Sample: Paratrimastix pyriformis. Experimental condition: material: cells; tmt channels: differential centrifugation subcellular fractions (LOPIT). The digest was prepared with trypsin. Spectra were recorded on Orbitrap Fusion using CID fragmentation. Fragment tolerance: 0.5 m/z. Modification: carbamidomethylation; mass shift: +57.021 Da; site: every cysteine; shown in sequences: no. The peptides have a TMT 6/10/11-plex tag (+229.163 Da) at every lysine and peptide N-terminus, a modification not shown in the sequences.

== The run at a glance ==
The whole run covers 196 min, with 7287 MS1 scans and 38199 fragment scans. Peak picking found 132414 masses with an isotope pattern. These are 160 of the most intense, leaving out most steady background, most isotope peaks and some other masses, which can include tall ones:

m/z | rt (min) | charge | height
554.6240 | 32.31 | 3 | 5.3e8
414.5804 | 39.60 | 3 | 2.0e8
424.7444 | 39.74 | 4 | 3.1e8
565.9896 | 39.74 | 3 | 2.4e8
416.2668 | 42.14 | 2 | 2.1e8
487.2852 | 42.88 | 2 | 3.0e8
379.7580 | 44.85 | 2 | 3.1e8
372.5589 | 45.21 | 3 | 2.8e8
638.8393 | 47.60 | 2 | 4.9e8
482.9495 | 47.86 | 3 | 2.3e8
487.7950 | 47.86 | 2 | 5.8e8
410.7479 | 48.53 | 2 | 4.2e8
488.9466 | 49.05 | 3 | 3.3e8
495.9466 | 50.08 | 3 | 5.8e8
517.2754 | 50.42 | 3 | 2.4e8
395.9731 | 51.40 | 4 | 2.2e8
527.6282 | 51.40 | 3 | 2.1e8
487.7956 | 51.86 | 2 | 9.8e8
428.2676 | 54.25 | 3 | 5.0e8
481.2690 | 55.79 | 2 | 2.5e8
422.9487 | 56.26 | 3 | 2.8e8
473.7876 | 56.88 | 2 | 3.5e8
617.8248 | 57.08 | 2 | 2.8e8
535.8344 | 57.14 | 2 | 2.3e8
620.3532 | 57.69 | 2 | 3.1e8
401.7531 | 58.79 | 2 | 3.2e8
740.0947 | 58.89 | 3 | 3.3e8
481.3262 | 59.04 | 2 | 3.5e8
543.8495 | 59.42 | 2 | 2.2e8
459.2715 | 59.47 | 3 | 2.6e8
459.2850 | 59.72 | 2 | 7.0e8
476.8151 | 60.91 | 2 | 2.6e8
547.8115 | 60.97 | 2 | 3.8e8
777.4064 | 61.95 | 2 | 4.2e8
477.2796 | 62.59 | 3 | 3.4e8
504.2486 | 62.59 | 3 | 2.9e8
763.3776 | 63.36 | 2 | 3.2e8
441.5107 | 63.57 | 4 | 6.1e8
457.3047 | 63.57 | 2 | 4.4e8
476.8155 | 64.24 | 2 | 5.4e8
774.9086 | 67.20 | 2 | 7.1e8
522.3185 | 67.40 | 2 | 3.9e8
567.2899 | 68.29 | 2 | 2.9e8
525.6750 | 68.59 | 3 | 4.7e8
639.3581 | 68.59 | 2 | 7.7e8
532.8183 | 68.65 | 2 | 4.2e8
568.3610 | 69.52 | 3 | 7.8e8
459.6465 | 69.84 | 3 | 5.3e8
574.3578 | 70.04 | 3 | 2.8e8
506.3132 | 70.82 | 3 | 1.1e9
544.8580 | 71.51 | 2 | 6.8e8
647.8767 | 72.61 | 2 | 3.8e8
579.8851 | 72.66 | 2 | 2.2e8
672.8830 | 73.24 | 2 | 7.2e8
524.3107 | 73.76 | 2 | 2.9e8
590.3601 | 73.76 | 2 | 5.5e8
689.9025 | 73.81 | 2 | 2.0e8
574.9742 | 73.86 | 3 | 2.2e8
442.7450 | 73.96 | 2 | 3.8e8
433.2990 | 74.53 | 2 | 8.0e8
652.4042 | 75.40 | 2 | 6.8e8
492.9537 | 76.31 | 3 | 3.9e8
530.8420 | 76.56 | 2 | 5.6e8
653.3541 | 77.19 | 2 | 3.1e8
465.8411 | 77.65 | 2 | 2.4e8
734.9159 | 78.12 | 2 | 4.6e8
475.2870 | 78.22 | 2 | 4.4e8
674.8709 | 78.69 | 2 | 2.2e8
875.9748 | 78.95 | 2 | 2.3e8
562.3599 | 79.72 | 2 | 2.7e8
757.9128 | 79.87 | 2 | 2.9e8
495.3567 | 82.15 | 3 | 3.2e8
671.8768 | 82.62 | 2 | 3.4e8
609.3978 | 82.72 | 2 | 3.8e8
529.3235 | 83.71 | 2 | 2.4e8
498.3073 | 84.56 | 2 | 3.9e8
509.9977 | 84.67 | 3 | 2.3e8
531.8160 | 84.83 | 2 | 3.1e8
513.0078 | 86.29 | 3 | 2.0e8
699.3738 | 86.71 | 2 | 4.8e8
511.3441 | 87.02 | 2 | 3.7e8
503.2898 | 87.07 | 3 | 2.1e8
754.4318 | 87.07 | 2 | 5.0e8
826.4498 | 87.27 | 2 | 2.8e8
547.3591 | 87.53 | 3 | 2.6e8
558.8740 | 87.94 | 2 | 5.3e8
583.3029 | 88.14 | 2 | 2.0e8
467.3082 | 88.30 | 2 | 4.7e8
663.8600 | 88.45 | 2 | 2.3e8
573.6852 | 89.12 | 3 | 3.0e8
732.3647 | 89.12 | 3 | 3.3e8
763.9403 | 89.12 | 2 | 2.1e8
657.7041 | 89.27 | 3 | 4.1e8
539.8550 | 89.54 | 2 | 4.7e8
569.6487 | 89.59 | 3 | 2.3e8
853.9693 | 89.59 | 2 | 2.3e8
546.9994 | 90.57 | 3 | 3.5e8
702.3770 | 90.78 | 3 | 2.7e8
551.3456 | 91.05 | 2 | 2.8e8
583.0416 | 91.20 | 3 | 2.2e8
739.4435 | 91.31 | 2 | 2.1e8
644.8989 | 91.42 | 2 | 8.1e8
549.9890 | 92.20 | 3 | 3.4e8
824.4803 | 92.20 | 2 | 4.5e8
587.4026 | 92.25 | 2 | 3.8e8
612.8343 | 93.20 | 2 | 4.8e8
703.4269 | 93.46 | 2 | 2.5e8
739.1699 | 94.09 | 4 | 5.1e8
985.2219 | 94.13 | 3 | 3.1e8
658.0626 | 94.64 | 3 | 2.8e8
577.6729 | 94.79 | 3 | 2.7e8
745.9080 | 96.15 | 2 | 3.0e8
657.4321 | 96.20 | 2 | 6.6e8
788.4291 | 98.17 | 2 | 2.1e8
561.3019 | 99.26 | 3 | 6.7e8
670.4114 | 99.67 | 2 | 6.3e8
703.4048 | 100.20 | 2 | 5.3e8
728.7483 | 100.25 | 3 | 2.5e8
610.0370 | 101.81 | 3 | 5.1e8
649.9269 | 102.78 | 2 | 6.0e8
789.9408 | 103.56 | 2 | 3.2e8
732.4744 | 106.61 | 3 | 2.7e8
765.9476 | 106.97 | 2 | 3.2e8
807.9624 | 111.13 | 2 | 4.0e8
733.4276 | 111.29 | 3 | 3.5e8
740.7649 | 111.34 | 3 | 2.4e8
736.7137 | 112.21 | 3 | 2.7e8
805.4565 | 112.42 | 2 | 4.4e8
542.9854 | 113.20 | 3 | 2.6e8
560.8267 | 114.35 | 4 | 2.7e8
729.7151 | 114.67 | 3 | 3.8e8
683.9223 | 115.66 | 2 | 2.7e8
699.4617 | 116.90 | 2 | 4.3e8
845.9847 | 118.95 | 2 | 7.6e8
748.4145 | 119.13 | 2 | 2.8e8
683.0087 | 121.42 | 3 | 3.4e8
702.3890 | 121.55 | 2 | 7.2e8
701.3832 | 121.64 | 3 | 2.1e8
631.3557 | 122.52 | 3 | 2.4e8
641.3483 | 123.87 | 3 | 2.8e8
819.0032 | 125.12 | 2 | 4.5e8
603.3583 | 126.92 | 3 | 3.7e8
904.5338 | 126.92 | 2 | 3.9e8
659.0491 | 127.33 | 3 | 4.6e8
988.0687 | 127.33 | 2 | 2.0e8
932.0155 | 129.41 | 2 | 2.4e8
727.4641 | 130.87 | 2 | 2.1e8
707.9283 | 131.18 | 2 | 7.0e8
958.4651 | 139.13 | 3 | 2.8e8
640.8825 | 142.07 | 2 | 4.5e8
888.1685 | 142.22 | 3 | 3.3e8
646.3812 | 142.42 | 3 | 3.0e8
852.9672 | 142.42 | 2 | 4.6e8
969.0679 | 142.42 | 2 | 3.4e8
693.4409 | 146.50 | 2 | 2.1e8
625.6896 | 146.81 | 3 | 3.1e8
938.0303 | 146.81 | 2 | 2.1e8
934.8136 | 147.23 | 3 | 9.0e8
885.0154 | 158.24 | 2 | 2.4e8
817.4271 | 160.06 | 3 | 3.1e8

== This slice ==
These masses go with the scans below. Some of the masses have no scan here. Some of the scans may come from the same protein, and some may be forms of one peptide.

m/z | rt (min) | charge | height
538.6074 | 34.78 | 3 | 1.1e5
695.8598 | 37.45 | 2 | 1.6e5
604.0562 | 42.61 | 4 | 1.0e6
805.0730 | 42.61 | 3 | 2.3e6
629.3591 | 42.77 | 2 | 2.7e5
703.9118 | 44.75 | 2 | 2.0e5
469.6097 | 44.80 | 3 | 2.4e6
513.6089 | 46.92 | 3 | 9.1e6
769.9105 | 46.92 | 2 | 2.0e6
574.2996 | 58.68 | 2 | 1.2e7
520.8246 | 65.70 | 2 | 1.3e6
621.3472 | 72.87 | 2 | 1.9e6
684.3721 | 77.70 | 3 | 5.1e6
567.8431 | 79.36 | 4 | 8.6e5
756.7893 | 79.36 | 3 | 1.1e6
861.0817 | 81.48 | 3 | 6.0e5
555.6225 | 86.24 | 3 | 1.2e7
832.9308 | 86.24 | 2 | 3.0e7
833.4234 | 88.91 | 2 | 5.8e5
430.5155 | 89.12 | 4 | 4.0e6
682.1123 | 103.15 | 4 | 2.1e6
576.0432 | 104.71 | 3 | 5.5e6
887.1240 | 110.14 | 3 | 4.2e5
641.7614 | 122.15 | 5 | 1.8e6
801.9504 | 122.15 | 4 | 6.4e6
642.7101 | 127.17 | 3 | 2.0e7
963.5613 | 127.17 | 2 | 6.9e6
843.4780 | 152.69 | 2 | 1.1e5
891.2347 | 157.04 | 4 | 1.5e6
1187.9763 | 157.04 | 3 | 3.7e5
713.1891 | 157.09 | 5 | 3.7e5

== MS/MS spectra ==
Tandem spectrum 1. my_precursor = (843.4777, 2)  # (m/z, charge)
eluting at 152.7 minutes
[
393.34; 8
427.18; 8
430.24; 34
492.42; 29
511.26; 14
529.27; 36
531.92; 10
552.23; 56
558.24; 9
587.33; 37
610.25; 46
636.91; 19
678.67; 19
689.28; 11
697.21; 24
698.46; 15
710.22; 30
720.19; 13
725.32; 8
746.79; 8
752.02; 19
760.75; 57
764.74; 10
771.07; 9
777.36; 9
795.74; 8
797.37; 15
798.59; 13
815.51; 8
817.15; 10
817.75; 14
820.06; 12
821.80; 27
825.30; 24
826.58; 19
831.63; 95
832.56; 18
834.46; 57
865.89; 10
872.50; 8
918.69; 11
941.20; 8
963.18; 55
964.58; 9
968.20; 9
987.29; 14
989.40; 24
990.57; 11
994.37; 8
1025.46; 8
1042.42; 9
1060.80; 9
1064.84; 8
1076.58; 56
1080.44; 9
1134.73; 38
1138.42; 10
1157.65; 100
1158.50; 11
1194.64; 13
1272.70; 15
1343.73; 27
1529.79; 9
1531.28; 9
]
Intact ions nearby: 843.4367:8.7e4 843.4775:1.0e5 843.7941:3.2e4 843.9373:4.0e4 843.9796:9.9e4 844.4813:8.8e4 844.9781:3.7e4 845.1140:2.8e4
Best candidate: LSVPVFFDTLYR
Probability: 85%
Source protein: Thioester reductase (TE) domain-containing protein (PAPYR_2480, A0ABQ8USH5)
Assigned peaks:
m/z 1157.65: y9
m/z 834.46: p-H2O++
m/z 552.23: y4
m/z 1134.73: b8
m/z 529.27: b3
m/z 430.24: b2
m/z 1343.73: y11
m/z 797.37: y6-NH3
m/z 511.26: b3-H2O
m/z 1158.50: y9 13C
m/z 872.50: b6
m/z 725.32: b5

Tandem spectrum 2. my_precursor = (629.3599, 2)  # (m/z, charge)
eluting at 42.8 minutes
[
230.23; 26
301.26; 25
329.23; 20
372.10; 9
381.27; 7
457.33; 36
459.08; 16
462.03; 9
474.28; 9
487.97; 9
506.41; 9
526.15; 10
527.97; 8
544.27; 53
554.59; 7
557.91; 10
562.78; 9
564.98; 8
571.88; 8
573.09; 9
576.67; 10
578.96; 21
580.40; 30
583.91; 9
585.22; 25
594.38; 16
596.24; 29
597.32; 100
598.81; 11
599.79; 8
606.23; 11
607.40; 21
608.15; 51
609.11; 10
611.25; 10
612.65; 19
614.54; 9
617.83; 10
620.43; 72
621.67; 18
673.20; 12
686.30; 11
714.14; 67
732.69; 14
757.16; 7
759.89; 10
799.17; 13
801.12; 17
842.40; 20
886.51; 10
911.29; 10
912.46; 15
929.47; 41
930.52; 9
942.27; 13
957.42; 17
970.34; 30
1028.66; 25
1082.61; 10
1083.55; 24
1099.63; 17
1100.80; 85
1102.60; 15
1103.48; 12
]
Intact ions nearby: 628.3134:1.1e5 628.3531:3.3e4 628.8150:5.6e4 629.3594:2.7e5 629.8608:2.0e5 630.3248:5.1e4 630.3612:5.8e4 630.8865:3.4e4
Best candidate: VQQELNAAR
Probability: 75%
Source protein: Uncharacterized protein (PAPYR_11243, A0ABQ8U970), if the peptide is right
Assigned peaks:
m/z 620.43: p-H2O++
m/z 714.14: b4
m/z 544.27: y5
m/z 929.47: y8
m/z 457.33: b2
m/z 585.22: b3
m/z 301.26: a1
m/z 1083.55: b8
m/z 329.23: b1
m/z 912.46: y8-NH3
m/z 673.20: y6
m/z 930.52: y8 13C

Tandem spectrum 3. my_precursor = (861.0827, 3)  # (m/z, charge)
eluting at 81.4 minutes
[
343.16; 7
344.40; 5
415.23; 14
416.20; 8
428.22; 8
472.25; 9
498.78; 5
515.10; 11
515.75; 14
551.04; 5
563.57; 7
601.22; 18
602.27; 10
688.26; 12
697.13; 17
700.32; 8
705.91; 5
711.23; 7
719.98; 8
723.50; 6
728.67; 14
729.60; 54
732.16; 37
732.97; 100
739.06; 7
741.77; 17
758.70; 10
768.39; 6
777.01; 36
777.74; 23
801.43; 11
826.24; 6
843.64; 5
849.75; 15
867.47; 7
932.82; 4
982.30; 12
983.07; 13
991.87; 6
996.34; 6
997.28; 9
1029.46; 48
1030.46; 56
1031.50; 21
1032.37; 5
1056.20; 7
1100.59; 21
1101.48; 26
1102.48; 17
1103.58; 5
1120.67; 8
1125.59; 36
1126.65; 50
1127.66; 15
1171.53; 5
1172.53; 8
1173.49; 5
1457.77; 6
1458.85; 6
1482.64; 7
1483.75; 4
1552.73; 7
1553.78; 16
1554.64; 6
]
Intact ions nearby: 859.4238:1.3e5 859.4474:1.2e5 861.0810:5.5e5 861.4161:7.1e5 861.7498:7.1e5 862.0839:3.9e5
Best candidate: GGAPPEEEEPSTAAPMTVEEPAR
Probability: 99%
Source protein: Uncharacterized protein (PAPYR_1968, A0ABQ8UVK9)
Assigned peaks:
m/z 1029.46: y9
m/z 732.16: b13-H2O++
m/z 777.01: b14++
m/z 1125.59: b9
m/z 1100.59: y10
m/z 601.22: y5
m/z 741.77: b13++
m/z 697.13: b12-H2O++
m/z 728.67: y14++
m/z 415.23: b3
m/z 801.43: y7
m/z 515.10: y9++
m/z 472.25: y4
m/z 700.32: y6
m/z 719.98: y14-H2O++
m/z 867.47: b7
m/z 343.16: y3
m/z 1552.73: b14
m/z 996.34: b8
m/z 1171.53: y11
m/z 705.91: b12++
m/z 551.04: y10++

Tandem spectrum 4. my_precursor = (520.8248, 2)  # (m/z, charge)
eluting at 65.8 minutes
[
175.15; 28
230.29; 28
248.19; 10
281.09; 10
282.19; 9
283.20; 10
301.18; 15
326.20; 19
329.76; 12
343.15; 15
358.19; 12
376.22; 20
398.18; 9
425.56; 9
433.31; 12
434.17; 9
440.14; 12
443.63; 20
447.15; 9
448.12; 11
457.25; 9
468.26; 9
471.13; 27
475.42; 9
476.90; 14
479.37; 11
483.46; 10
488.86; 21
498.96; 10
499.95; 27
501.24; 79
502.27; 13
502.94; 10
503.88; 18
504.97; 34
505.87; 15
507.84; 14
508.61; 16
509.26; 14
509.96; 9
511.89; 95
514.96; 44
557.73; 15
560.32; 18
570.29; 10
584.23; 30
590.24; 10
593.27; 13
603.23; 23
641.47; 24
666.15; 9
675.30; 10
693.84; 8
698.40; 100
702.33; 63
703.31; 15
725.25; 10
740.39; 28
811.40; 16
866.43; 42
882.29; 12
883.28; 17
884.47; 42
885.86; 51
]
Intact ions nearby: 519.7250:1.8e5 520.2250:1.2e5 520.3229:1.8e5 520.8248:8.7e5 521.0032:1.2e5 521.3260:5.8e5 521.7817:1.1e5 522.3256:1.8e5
Best candidate: AGLLNPAR
Probability: 80%
Source protein: Methyltransferase type 12 (PAPYR_4946, A0ABQ8UIU3), if the peptide is right
Assigned peaks:
m/z 698.40: b5
m/z 511.89: p-H2O++
m/z 866.43: b7
m/z 584.23: b4
m/z 740.39: y7
m/z 175.15: y1
m/z 471.13: b3
m/z 301.18: b1
m/z 343.15: y3
m/z 358.19: b2
m/z 570.29: y5
m/z 457.25: y4

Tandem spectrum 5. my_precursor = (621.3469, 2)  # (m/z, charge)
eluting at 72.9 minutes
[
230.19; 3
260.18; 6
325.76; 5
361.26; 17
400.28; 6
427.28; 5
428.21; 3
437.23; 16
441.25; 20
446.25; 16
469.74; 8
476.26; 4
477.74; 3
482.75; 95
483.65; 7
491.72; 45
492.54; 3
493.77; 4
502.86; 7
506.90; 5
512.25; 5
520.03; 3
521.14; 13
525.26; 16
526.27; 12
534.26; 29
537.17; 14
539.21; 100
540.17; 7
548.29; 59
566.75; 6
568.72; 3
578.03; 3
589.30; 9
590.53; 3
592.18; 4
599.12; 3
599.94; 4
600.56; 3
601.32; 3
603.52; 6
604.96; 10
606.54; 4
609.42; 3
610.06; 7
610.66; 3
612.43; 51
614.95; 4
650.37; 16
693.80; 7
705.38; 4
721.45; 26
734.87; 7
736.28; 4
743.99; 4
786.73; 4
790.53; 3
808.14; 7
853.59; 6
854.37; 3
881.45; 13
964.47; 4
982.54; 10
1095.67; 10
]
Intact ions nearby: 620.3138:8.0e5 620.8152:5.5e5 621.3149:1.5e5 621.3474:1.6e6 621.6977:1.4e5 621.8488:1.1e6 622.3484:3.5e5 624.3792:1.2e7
Best candidate: AVHLACTLQ
Probability: 99%
Source protein: Flavodoxin-ferredoxin fusion protein (PAPYR_13542, A0ABQ8UFS8)
Assigned peaks:
m/z 482.75: b7-H2O++
m/z 548.29: b8++
m/z 612.43: p-H2O++
m/z 491.72: b7++
m/z 721.45: b5
m/z 441.25: b6++
m/z 361.26: y3
m/z 650.37: b4
m/z 537.17: b3
m/z 881.45: b6
m/z 521.14: y4
m/z 1095.67: b8
m/z 982.54: b7
m/z 400.28: b2
m/z 260.18: y2
m/z 964.47: b7-H2O
m/z 592.18: y5
m/z 705.38: y6

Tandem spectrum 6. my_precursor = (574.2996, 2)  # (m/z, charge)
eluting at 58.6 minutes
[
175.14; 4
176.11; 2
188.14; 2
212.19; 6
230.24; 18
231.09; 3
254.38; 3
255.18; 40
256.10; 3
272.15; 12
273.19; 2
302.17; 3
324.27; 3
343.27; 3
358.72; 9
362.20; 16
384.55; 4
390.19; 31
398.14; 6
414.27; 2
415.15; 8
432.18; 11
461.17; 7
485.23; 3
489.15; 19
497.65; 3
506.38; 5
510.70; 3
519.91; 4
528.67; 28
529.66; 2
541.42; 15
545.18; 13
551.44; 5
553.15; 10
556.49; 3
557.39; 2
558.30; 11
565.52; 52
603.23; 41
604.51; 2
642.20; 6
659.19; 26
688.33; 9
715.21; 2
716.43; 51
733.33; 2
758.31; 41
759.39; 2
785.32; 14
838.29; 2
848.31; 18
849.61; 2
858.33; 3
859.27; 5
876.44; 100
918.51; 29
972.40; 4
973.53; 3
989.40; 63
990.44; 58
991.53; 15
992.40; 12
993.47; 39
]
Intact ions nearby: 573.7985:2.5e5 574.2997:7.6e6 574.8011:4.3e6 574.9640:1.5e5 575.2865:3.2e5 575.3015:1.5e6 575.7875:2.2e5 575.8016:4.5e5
Best candidate: CVNLCPR
Probability: 99%
Source protein: Flavodoxin-ferredoxin fusion protein (PAPYR_13542, A0ABQ8UFS8)
Assigned peaks:
m/z 876.44: b5
m/z 565.52: p-H2O++
m/z 716.43: b4
m/z 758.31: y6
m/z 603.23: b3
m/z 390.19: b1
m/z 659.19: y5
m/z 489.15: b2
m/z 362.20: a1
m/z 545.18: y4
m/z 272.15: y2
m/z 432.18: y3
m/z 688.33: a4
m/z 415.15: y3-NH3
m/z 461.17: a2
m/z 642.20: y5-NH3
m/z 859.27: b5-NH3
m/z 175.14: y1
m/z 858.33: b5-H2O
m/z 759.39: y6 13C

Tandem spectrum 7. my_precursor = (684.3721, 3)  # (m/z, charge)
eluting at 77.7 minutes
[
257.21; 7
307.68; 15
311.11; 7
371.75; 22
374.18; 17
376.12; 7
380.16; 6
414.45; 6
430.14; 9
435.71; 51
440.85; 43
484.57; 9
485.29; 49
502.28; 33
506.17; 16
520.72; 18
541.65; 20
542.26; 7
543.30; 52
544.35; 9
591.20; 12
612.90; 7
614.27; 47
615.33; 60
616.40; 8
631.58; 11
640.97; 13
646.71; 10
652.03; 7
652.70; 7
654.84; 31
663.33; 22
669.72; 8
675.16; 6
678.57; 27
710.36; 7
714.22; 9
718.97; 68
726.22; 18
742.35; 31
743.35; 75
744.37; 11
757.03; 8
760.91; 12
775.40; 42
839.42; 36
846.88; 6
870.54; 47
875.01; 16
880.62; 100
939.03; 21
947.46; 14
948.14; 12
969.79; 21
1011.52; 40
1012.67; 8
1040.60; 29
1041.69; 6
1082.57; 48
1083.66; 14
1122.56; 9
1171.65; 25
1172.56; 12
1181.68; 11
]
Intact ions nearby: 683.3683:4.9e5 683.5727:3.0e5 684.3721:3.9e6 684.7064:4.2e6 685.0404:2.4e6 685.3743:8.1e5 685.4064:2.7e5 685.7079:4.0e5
Best candidate: EALAQQVAMHQIQAQR
Probability: 99%
Source protein: Uncharacterized protein (PAPYR_2357, A0ABQ8UQ68)
Assigned peaks:
m/z 880.62: y7
m/z 743.35: y6
m/z 718.97: b11++
m/z 615.33: y5
m/z 543.30: b3
m/z 485.29: y4-NH3 or b7++
m/z 1082.57: y9
m/z 614.27: b4
m/z 870.54: b6
m/z 440.85: y7++
m/z 775.40: b12++
m/z 1011.52: y8
m/z 839.42: b13++
m/z 502.28: y4
m/z 742.35: b5
m/z 654.84: b10++
m/z 1040.60: b8
m/z 678.57: p-H2O+++
m/z 1171.65: b9
m/z 939.03: b15++
m/z 520.72: b8++
m/z 374.18: y3
m/z 875.01: b14++
m/z 506.17: y8++
m/z 1083.66: y9 13C
m/z 591.20: y10++
m/z 1172.56: b9 13C
m/z 1181.68: y10
m/z 744.37: y6 13C
m/z 430.14: b2
m/z 544.35: b3 13C
m/z 616.40: y5 13C
m/z 1012.67: y8 13C
m/z 542.26: y9++
m/z 1041.69: b8 13C
m/z 846.88: y15++

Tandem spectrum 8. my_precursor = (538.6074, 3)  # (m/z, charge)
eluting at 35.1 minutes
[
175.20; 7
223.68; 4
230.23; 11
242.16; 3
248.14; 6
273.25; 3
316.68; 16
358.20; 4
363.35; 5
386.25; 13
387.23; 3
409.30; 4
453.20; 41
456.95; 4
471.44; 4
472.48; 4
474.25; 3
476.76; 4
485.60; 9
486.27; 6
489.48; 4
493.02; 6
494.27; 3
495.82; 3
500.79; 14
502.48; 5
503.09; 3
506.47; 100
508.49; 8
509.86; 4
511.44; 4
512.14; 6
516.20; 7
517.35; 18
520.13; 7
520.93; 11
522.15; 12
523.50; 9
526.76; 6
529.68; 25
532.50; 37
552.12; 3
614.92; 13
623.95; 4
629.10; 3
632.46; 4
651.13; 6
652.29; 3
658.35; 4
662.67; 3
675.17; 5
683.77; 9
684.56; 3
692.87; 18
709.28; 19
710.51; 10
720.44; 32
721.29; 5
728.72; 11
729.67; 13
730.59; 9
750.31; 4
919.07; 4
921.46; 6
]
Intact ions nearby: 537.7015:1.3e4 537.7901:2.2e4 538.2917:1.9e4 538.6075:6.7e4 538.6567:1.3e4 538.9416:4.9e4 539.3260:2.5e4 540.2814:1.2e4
Best candidate: GVPPESGEGERDR
Probability: 99%
Source protein: Uncharacterized protein (PAPYR_1968, A0ABQ8UVK9)
Assigned peaks:
m/z 453.20: y8++
m/z 532.50: p-H2O+++
m/z 720.44: b12++
m/z 709.28: b5
m/z 316.68: y5++
m/z 614.92: y11++
m/z 386.25: b2
m/z 175.20: y1
m/z 358.20: a2
m/z 387.23: b2 13C

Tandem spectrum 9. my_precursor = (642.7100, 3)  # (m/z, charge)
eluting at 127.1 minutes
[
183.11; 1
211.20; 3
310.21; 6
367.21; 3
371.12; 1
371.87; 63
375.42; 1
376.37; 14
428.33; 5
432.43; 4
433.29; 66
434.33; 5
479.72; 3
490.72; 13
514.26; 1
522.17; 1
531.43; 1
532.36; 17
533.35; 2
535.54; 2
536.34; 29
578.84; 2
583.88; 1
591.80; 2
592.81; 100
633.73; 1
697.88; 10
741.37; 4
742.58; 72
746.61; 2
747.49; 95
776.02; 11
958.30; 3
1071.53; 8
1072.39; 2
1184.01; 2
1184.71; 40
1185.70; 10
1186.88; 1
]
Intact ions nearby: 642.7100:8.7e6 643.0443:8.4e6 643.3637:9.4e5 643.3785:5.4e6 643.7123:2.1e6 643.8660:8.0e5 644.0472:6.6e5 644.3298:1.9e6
Best candidate: VAGPDECLIPLVGK
Probability: 90%
Source protein: Calponin-homology (CH) domain-containing protein (PAPYR_2398, A0ABQ8UUW7)
Assigned peaks:
m/z 592.81: b9++
m/z 747.49: b12++
m/z 742.58: y5
m/z 433.29: y2
m/z 371.87: y5++
m/z 1184.71: b9
m/z 536.34: b8++ or b4-H2O
m/z 532.36: y3
m/z 376.37: y1
m/z 776.02: b13++
m/z 697.88: b11++
m/z 1185.70: b9 13C
m/z 1071.53: b8
m/z 434.33: y2 13C
m/z 428.33: y6++
m/z 479.72: b7++
m/z 958.30: b7
m/z 1072.39: b8 13C
m/z 533.35: y3 13C

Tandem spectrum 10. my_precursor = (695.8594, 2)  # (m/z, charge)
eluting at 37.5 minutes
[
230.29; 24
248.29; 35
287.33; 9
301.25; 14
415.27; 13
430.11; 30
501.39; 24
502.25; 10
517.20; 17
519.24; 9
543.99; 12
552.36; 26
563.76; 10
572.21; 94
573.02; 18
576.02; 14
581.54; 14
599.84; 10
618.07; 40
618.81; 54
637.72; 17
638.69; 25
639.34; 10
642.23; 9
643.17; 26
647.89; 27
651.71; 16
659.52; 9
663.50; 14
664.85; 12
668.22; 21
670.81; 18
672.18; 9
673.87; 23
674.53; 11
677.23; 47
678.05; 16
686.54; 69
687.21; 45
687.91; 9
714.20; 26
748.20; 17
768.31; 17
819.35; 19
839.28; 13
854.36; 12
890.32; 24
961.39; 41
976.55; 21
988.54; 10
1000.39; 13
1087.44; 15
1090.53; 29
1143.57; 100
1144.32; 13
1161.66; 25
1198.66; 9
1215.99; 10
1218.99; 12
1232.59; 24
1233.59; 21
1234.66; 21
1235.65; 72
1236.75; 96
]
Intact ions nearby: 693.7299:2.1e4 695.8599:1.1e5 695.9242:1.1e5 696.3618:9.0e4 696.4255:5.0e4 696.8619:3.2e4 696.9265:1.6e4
Best candidate: AEAAAATGGASER
Probability: 99%
Source protein: RNA-binding protein 34 (PAPYR_7736, A0ABQ8UFL6)
Assigned peaks:
m/z 572.21: b4
m/z 686.54: p-H2O++
m/z 677.23: y7
m/z 961.39: y11
m/z 430.11: b2
m/z 1090.53: y12
m/z 643.17: b5
m/z 714.20: b6
m/z 890.32: y10
m/z 819.35: y9
m/z 573.02: b4 13C
m/z 748.20: y8
m/z 678.05: y7 13C
m/z 1087.44: b11
m/z 301.25: b1
m/z 1000.39: b10
m/z 854.36: b8-H2O
m/z 519.24: y5

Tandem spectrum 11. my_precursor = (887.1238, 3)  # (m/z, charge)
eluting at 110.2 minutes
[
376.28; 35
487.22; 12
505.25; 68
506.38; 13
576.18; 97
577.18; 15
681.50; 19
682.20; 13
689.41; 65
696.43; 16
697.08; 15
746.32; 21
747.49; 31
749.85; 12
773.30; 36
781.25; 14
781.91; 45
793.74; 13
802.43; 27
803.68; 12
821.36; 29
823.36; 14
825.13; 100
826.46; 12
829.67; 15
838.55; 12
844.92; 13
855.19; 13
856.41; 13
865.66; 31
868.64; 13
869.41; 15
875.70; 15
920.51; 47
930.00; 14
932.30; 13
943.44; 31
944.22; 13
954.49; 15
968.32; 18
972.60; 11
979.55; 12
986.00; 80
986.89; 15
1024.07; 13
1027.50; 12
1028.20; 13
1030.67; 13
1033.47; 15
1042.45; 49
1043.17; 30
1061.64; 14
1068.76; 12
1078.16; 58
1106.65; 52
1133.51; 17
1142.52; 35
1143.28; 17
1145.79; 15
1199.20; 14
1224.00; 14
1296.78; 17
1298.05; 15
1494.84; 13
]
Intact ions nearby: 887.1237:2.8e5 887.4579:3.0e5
Best candidate: ATAGQDLGYTTDAM(ox)SEILAEK
Probability: 90%
Source protein: Flavodoxin-ferredoxin fusion protein (PAPYR_13542, A0ABQ8UFS8)
Assigned peaks:
m/z 576.18: y3
m/z 986.00: b17++
m/z 505.25: y2
m/z 689.41: y4
m/z 1078.16: b19++
m/z 1106.65: b9
m/z 1042.45: b18++
m/z 920.51: b16-H2O++
m/z 773.30: b6
m/z 1142.52: b20++
m/z 376.28: y1
m/z 943.44: b8
m/z 821.36: b14++
m/z 802.43: y5
m/z 1133.51: b20-H2O++
m/z 869.41: b7-NH3
m/z 1033.47: b18-H2O++
m/z 577.18: y3 13C
m/z 506.38: y2 13C
m/z 487.22: y2-H2O

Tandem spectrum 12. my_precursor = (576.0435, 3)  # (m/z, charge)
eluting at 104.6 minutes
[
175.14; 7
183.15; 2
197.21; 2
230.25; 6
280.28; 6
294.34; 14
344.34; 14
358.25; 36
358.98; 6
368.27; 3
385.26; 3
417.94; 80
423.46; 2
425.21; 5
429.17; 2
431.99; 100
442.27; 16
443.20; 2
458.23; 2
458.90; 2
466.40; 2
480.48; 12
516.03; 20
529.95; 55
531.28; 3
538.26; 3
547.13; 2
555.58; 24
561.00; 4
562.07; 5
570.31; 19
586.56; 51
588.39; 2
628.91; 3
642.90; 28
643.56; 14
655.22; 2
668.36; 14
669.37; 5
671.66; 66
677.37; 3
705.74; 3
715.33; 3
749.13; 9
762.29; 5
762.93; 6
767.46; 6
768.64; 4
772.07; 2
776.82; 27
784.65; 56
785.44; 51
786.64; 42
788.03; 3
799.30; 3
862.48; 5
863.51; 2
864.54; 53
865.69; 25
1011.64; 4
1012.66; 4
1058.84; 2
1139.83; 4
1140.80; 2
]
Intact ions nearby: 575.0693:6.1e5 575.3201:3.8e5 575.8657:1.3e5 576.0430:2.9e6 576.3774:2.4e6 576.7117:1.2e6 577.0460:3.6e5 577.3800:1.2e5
Best candidate: KQFPVLLGPIR
Probability: 99%
Source protein: Flavodoxin-ferredoxin fusion protein (PAPYR_13542, A0ABQ8UFS8)
Assigned peaks:
m/z 431.99: b3++
m/z 671.66: b8++
m/z 529.95: b5++
m/z 864.54: y8
m/z 586.56: b6++
m/z 358.25: b2++
m/z 642.90: b7++
m/z 776.82: b10++
m/z 865.69: y8 13C
m/z 442.27: y4
m/z 668.36: y6
m/z 294.34: b1++
m/z 480.48: b4++
m/z 175.14: y1
m/z 767.46: y7
m/z 669.37: y6 13C
m/z 425.21: y4-NH3
m/z 862.48: b3
m/z 1011.64: y9
m/z 1139.83: y10
m/z 368.27: y3-NH3
m/z 385.26: y3
m/z 443.20: y4 13C
m/z 863.51: b3 13C
m/z 1140.80: y10 13C

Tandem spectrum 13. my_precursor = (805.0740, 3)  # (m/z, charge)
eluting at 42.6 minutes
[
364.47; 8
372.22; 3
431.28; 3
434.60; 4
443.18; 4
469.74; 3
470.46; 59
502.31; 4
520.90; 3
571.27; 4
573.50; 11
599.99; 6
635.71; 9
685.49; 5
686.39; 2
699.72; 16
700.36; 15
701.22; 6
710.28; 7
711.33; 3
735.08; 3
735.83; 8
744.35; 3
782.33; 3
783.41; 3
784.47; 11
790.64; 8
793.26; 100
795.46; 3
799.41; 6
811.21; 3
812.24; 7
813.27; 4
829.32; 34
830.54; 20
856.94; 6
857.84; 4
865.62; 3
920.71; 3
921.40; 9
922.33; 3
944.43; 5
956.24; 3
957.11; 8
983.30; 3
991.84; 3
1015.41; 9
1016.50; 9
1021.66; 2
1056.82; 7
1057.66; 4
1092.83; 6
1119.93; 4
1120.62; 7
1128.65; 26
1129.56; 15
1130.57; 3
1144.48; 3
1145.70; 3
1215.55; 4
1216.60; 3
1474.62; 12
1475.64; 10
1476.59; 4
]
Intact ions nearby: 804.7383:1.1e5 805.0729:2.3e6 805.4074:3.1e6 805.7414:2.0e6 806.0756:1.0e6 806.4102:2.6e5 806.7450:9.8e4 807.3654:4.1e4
Best candidate: AAAQRPDTSAAEADQQAAQQR
Probability: 99%
Source protein: Uncharacterized protein (PAPYR_2357, A0ABQ8UQ68)
Assigned peaks:
m/z 793.26: b14++
m/z 470.46: b7++
m/z 829.32: y7
m/z 699.72: b12++
m/z 1474.62: y14
m/z 1475.64: y14 13C
m/z 921.40: b7-H2O or b16++
m/z 635.71: b11++
m/z 1015.41: y9
m/z 856.94: b15++
m/z 944.43: y8
m/z 502.31: y4
m/z 1119.93: b20++
m/z 1215.55: y11
m/z 443.18: b3
m/z 571.27: b4
m/z 991.84: b18++
m/z 431.28: y3
m/z 1144.48: y10
m/z 372.22: b2
m/z 795.46: y15++
m/z 520.90: b8++
m/z 1216.60: y11 13C
m/z 1021.66: y19++

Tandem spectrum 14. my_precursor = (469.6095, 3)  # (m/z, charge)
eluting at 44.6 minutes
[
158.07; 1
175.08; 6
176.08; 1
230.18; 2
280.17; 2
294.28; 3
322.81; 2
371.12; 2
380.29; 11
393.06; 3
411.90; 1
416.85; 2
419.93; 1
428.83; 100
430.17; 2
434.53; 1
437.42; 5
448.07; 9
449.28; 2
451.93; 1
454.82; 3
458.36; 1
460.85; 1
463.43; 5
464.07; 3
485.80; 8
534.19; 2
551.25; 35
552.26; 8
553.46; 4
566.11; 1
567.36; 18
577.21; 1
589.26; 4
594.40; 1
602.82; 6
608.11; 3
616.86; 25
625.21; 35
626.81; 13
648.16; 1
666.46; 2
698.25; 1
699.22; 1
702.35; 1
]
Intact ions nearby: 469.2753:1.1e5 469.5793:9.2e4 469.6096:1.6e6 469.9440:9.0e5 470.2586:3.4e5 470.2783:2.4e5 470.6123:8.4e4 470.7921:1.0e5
Best candidate: KGPN(deam)NYVR
Probability: 95%
Source protein: Flavodoxin-ferredoxin fusion protein (PAPYR_13542, A0ABQ8UFS8)
Assigned peaks:
m/z 428.83: b4++
m/z 551.25: y4
m/z 616.86: b7++
m/z 567.36: b6++
m/z 552.26: y4 13C
m/z 485.80: b5++
m/z 175.08: y1
m/z 294.28: b1++

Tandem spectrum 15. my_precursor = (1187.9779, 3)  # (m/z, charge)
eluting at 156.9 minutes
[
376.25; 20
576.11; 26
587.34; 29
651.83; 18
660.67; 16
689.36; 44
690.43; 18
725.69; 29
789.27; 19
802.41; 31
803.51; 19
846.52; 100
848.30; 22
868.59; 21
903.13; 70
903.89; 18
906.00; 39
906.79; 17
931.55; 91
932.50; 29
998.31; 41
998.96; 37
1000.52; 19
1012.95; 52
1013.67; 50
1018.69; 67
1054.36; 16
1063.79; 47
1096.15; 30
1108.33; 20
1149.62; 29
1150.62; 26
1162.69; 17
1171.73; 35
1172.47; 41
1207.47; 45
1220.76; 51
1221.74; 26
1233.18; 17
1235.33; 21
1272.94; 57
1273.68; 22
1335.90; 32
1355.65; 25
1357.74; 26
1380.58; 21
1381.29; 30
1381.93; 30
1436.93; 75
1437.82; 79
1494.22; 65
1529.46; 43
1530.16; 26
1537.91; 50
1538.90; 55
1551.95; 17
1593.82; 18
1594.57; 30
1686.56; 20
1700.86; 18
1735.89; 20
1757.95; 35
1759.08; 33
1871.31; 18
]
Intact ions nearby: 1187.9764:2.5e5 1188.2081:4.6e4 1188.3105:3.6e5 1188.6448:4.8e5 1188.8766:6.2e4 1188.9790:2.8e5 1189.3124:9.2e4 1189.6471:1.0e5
Against scan 11, the neutral mass is about 902.56 Da heavier. The peaks in common include that scan's y1, y4 and y5. Moved by the same mass, divided by the ion's charge: that scan's b14++ to 1272.94 (b20++ here), b18++ to 1494.22 (b24++ here), b19++ to 1529.46 (b25++ here), b20++ to 1593.82 (b26++ here).
Best candidate: KPVFAFATAGQDLGYTTDAMSEILAEK
Probability: 99%
Source protein: Flavodoxin-ferredoxin fusion protein (PAPYR_13542, A0ABQ8UFS8)
Assigned peaks:
m/z 846.52: b12++
m/z 931.55: y6
m/z 1436.93: y11
m/z 903.13: b13++
m/z 1018.69: y7
m/z 1494.22: b24++
m/z 1272.94: b20++
m/z 1538.90: y12 13C
m/z 1012.95: b15++
m/z 1220.76: y9
m/z 1537.91: y12
m/z 1063.79: b16++
m/z 1207.47: b19++
m/z 689.36: y4
m/z 1529.46: b25++
m/z 1172.47: y20++
m/z 1171.73: b18++
m/z 1757.95: y14
m/z 1759.08: y14 13C
m/z 1335.90: y10
m/z 802.41: y5
m/z 932.50: y6 13C
m/z 1149.62: y8
m/z 587.34: b1
m/z 1221.74: y9 13C
m/z 1150.62: y8 13C
m/z 1380.58: b22++
m/z 376.25: y1
m/z 803.51: y5 13C
m/z 1000.52: y7-H2O
m/z 789.27: b11++
m/z 1700.86: y13
m/z 690.43: y4 13C
m/z 1593.82: b26++
m/z 1162.69: b18-H2O++

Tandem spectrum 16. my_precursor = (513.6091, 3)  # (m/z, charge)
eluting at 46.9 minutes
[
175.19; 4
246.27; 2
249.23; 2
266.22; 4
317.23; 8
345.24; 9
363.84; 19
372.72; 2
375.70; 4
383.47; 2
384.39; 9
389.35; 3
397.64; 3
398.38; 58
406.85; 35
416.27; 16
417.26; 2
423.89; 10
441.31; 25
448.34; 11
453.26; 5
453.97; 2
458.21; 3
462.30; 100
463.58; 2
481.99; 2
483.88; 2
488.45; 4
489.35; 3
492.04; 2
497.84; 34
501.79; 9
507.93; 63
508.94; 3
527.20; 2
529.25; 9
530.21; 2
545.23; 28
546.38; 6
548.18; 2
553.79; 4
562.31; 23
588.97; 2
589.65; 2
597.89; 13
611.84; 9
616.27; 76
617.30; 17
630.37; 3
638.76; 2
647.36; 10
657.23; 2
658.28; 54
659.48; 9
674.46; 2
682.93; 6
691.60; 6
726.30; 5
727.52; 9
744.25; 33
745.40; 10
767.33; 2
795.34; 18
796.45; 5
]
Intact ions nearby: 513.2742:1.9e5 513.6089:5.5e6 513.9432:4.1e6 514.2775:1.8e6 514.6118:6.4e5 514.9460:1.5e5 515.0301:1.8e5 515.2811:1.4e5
Best candidate: DLAEHQAEVAAR
Probability: 99%
Source protein: Uncharacterized protein (PAPYR_2357, A0ABQ8UQ68)
Assigned peaks:
m/z 462.30: b6++
m/z 616.27: y6
m/z 507.93: p-H2O+++
m/z 398.38: b5++
m/z 658.28: b4
m/z 497.84: b7++
m/z 744.25: y7
m/z 545.23: y5
m/z 441.31: y8++
m/z 562.31: b8++
m/z 363.84: y7-H2O++
m/z 795.34: b5
m/z 617.30: y6 13C
m/z 416.27: y4
m/z 597.89: y11++
m/z 745.40: y7 13C
m/z 647.36: b10++
m/z 345.24: b1
m/z 529.25: b3
m/z 611.84: b9++
m/z 317.23: y3
m/z 546.38: y5 13C
m/z 682.93: b11++
m/z 726.30: y7-H2O
m/z 796.45: b5 13C
m/z 175.19: y1
m/z 458.21: b2
m/z 417.26: y4 13C
m/z 372.72: y7++
m/z 527.20: y5-H2O
m/z 530.21: b3 13C

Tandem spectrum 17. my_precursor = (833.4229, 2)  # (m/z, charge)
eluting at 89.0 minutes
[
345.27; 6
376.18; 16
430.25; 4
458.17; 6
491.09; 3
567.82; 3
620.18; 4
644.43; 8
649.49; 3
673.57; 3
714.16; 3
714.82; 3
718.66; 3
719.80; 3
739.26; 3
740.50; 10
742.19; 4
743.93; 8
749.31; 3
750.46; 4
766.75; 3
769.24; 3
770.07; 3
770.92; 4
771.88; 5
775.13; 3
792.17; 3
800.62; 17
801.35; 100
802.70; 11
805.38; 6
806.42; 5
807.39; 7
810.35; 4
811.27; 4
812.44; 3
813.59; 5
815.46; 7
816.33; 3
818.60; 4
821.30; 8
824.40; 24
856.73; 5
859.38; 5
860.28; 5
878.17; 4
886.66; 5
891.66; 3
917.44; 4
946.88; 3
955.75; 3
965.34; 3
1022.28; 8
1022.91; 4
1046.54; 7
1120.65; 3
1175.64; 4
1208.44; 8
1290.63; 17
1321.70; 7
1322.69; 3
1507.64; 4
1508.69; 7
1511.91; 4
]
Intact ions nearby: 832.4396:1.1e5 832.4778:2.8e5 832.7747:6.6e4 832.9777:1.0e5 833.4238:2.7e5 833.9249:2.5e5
Best candidate: DLWGSEEQ(deam)DK
Probability: 99%
Source protein: Flavodoxin-ferredoxin fusion protein (PAPYR_13542, A0ABQ8UFS8)
Assigned peaks:
m/z 824.40: p-H2O++
m/z 1290.63: b9
m/z 376.18: y1
m/z 644.43: b3
m/z 1321.70: y9
m/z 1046.54: b7
m/z 458.17: b2
m/z 345.27: b1
m/z 430.25: a2
m/z 1175.64: b8
m/z 917.44: b6
m/z 749.31: y4
m/z 1322.69: y9 13C

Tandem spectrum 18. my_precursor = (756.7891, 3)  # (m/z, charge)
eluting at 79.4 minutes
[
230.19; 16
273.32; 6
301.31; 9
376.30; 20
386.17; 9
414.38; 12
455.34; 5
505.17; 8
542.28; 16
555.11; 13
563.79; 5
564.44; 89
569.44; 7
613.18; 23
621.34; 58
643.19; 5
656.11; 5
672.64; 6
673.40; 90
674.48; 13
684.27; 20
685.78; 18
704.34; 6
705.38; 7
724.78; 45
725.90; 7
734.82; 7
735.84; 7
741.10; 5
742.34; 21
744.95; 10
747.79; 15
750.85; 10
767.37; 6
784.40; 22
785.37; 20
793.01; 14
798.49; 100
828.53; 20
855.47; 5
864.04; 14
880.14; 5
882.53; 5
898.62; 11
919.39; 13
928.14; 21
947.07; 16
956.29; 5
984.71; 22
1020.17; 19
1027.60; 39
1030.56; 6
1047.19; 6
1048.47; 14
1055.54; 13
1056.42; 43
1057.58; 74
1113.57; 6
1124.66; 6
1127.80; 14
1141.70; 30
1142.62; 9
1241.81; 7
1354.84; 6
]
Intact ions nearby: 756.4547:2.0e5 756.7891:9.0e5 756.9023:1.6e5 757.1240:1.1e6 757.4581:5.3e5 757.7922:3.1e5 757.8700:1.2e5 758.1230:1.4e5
Best candidate: ALQAATLENPKPAEK
Probability: 99%
Source protein: RNA-binding protein 34 (PAPYR_7736, A0ABQ8UFL6)
Assigned peaks:
m/z 798.49: b11++
m/z 673.40: y4
m/z 564.44: y6++
m/z 621.34: y7++
m/z 1027.60: b8
m/z 1141.70: b9
m/z 984.71: y14++
m/z 742.34: y9++
m/z 928.14: y13++
m/z 684.27: b5
m/z 828.53: y11++
m/z 376.30: y1
m/z 685.78: y8++
m/z 947.07: b14++
m/z 542.28: b3
m/z 864.04: y12++
m/z 1127.80: y6
m/z 793.01: y10++
m/z 674.48: y4 13C
m/z 414.38: b2
m/z 898.62: b7
m/z 750.85: p-H2O+++
m/z 386.17: a2
m/z 301.31: b1
m/z 1142.62: b9 13C
m/z 1241.81: y7
m/z 1030.56: y5
m/z 1124.66: b9-NH3
m/z 767.37: b6-H2O
m/z 273.32: a1
m/z 882.53: b13++

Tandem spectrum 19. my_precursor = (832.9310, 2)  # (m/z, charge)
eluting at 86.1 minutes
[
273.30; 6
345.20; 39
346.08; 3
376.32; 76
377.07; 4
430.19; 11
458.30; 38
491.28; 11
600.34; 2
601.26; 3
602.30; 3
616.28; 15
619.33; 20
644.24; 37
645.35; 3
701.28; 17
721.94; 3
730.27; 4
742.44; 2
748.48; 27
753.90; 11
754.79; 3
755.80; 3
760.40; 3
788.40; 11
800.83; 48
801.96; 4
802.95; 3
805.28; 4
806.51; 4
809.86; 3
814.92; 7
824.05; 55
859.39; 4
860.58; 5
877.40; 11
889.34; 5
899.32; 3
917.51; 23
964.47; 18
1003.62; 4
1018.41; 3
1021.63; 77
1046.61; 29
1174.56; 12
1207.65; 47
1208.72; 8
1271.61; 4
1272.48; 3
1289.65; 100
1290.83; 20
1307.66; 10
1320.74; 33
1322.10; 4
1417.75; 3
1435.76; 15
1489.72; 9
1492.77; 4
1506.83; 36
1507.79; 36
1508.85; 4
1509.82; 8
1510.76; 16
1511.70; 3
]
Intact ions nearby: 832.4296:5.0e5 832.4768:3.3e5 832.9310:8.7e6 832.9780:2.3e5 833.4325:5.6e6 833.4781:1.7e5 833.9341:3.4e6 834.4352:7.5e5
Against scan 17, this peptide measures about 0.98 Da lighter. The peaks in common include that scan's b1, b2, b3, b6, b7 and y1.
Best candidate: DLWGSEEQDK
Probability: 99%
Source protein: Flavodoxin-ferredoxin fusion protein (PAPYR_13542, A0ABQ8UFS8)
Assigned peaks:
m/z 1289.65: b9
m/z 1021.63: y7
m/z 376.32: y1
m/z 824.05: p-H2O++
m/z 1207.65: y8
m/z 345.20: b1
m/z 458.30: b2
m/z 644.24: b3
m/z 1320.74: y9
m/z 1046.61: b7
m/z 748.48: y4
m/z 917.51: b6
m/z 619.33: y3
m/z 1290.83: b9 13C
m/z 964.47: y6
m/z 701.28: b4
m/z 616.28: a3
m/z 1174.56: b8
m/z 788.40: b5
m/z 877.40: y5
m/z 430.19: a2 or y5-H2O++
m/z 491.28: y2
m/z 1208.72: y8 13C
m/z 860.58: y5-NH3
m/z 859.39: y5-H2O
m/z 1003.62: y7-H2O
m/z 1271.61: b9-H2O
m/z 645.35: b3 13C
m/z 602.30: y3-NH3
m/z 760.40: a5
m/z 1272.48: b9-H2O 13C

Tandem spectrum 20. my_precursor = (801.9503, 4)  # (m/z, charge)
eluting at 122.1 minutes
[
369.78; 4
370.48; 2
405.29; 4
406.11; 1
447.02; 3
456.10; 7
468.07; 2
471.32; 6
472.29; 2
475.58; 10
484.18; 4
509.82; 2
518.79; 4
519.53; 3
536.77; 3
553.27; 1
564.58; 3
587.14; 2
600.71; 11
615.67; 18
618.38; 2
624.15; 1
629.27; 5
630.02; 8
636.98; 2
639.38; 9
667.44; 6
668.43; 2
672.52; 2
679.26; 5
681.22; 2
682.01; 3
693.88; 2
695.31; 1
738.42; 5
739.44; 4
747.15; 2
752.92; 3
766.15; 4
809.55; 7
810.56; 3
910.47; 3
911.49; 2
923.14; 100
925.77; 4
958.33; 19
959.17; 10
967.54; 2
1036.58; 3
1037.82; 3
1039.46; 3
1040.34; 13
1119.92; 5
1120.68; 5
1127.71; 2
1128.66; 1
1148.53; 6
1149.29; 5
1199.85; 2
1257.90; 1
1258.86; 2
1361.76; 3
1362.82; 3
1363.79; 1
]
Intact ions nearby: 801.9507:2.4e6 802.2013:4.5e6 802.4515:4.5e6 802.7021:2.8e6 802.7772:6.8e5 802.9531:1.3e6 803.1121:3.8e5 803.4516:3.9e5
Best candidate: GALPVAATGCYAPENFVPLLPAKPHR
Probability: 99%
Source protein: Flavodoxin-ferredoxin fusion protein (PAPYR_13542, A0ABQ8UFS8)
Assigned peaks:
m/z 958.33: y15++
m/z 615.67: y14+++
m/z 639.38: y15+++ or a5
m/z 809.55: b7
m/z 667.44: b5
m/z 471.32: b3
m/z 738.42: b6
m/z 810.56: b7 13C
m/z 1361.76: b12
m/z 910.47: b8
m/z 668.43: b5 13C
m/z 967.54: b9
m/z 911.49: b8 13C
m/z 472.29: b3 13C

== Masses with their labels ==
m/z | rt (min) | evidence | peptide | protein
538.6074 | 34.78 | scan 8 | GVPPESGEGERDR | Uncharacterized protein (A0ABQ8UVK9)
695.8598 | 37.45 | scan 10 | AEAAAATGGASER | RNA-binding protein 34 (A0ABQ8UFL6)
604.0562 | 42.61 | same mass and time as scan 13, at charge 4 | AAAQRPDTSAAEADQQAAQQR | Uncharacterized protein (A0ABQ8UQ68)
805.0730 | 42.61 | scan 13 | AAAQRPDTSAAEADQQAAQQR | Uncharacterized protein (A0ABQ8UQ68)
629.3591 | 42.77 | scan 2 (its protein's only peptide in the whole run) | VQQELNAAR (uncertain) | Uncharacterized protein (A0ABQ8U970), if the peptide is right (rests on one peptide)
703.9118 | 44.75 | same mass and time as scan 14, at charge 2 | KGPN(deam)NYVR | Flavodoxin-ferredoxin fusion protein (A0ABQ8UFS8)
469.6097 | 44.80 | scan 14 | KGPN(deam)NYVR | Flavodoxin-ferredoxin fusion protein (A0ABQ8UFS8)
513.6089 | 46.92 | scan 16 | DLAEHQAEVAAR | Uncharacterized protein (A0ABQ8UQ68)
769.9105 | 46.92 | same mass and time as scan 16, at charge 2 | DLAEHQAEVAAR | Uncharacterized protein (A0ABQ8UQ68)
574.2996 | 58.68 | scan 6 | CVNLCPR | Flavodoxin-ferredoxin fusion protein (A0ABQ8UFS8)
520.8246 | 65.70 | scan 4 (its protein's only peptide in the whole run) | AGLLNPAR (uncertain) | Methyltransferase type 12 (A0ABQ8UIU3), if the peptide is right (rests on one peptide)
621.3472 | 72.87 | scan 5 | AVHLACTLQ | Flavodoxin-ferredoxin fusion protein (A0ABQ8UFS8)
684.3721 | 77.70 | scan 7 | EALAQQVAMHQIQAQR | Uncharacterized protein (A0ABQ8UQ68)
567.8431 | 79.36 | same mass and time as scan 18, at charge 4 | ALQAATLENPKPAEK | RNA-binding protein 34 (A0ABQ8UFL6)
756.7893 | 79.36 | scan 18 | ALQAATLENPKPAEK | RNA-binding protein 34 (A0ABQ8UFL6)
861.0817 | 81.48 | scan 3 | GGAPPEEEEPSTAAPMTVEEPAR | Uncharacterized protein (A0ABQ8UVK9)
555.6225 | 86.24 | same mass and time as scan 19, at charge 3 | DLWGSEEQDK | Flavodoxin-ferredoxin fusion protein (A0ABQ8UFS8)
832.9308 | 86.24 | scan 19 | DLWGSEEQDK | Flavodoxin-ferredoxin fusion protein (A0ABQ8UFS8)
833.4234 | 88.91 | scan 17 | DLWGSEEQ(deam)DK | Flavodoxin-ferredoxin fusion protein (A0ABQ8UFS8)
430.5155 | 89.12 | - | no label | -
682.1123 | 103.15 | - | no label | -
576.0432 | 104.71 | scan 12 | KQFPVLLGPIR | Flavodoxin-ferredoxin fusion protein (A0ABQ8UFS8)
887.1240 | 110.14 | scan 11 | ATAGQDLGYTTDAM(ox)SEILAEK | Flavodoxin-ferredoxin fusion protein (A0ABQ8UFS8)
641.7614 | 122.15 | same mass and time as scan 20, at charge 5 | GALPVAATGCYAPENFVPLLPAKPHR | Flavodoxin-ferredoxin fusion protein (A0ABQ8UFS8)
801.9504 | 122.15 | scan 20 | GALPVAATGCYAPENFVPLLPAKPHR | Flavodoxin-ferredoxin fusion protein (A0ABQ8UFS8)
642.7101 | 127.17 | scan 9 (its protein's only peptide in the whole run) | VAGPDECLIPLVGK | Calponin-homology (CH) domain-containing protein (A0ABQ8UUW7) (rests on one peptide)
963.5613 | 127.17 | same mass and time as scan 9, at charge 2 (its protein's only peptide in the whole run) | VAGPDECLIPLVGK | Calponin-homology (CH) domain-containing protein (A0ABQ8UUW7) (rests on one peptide)
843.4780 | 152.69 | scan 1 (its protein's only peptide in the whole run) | LSVPVFFDTLYR | Thioester reductase (TE) domain-containing protein (A0ABQ8USH5) (rests on one peptide)
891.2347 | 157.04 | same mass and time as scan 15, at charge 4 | KPVFAFATAGQDLGYTTDAMSEILAEK | Flavodoxin-ferredoxin fusion protein (A0ABQ8UFS8)
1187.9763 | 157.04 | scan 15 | KPVFAFATAGQDLGYTTDAMSEILAEK | Flavodoxin-ferredoxin fusion protein (A0ABQ8UFS8)
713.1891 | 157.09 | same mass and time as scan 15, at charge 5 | KPVFAFATAGQDLGYTTDAMSEILAEK | Flavodoxin-ferredoxin fusion protein (A0ABQ8UFS8)

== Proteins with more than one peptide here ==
- Scans 3 and 8: 2 peptides of Uncharacterized protein (PAPYR_1968, A0ABQ8UVK9). These scans cover residues 636-648 and 725-747 of its 1257 residues.
- Scans 5, 6, 11, 12, 14, 15, 17, 19 and 20: 8 peptides of Flavodoxin-ferredoxin fusion protein (PAPYR_13542, A0ABQ8UFS8). These scans cover residues 89-160, 186-196, 239-245 and 271-278 of its 322 residues.
- Scans 7, 13 and 16: 3 peptides of Uncharacterized protein (PAPYR_2357, A0ABQ8UQ68). These scans cover residues 123-134, 148-168 and 355-370 of its 537 residues.
- Scans 10 and 18: 2 peptides of RNA-binding protein 34 (PAPYR_7736, A0ABQ8UFL6). These scans cover residues 16-30 and 249-261 of its 463 residues.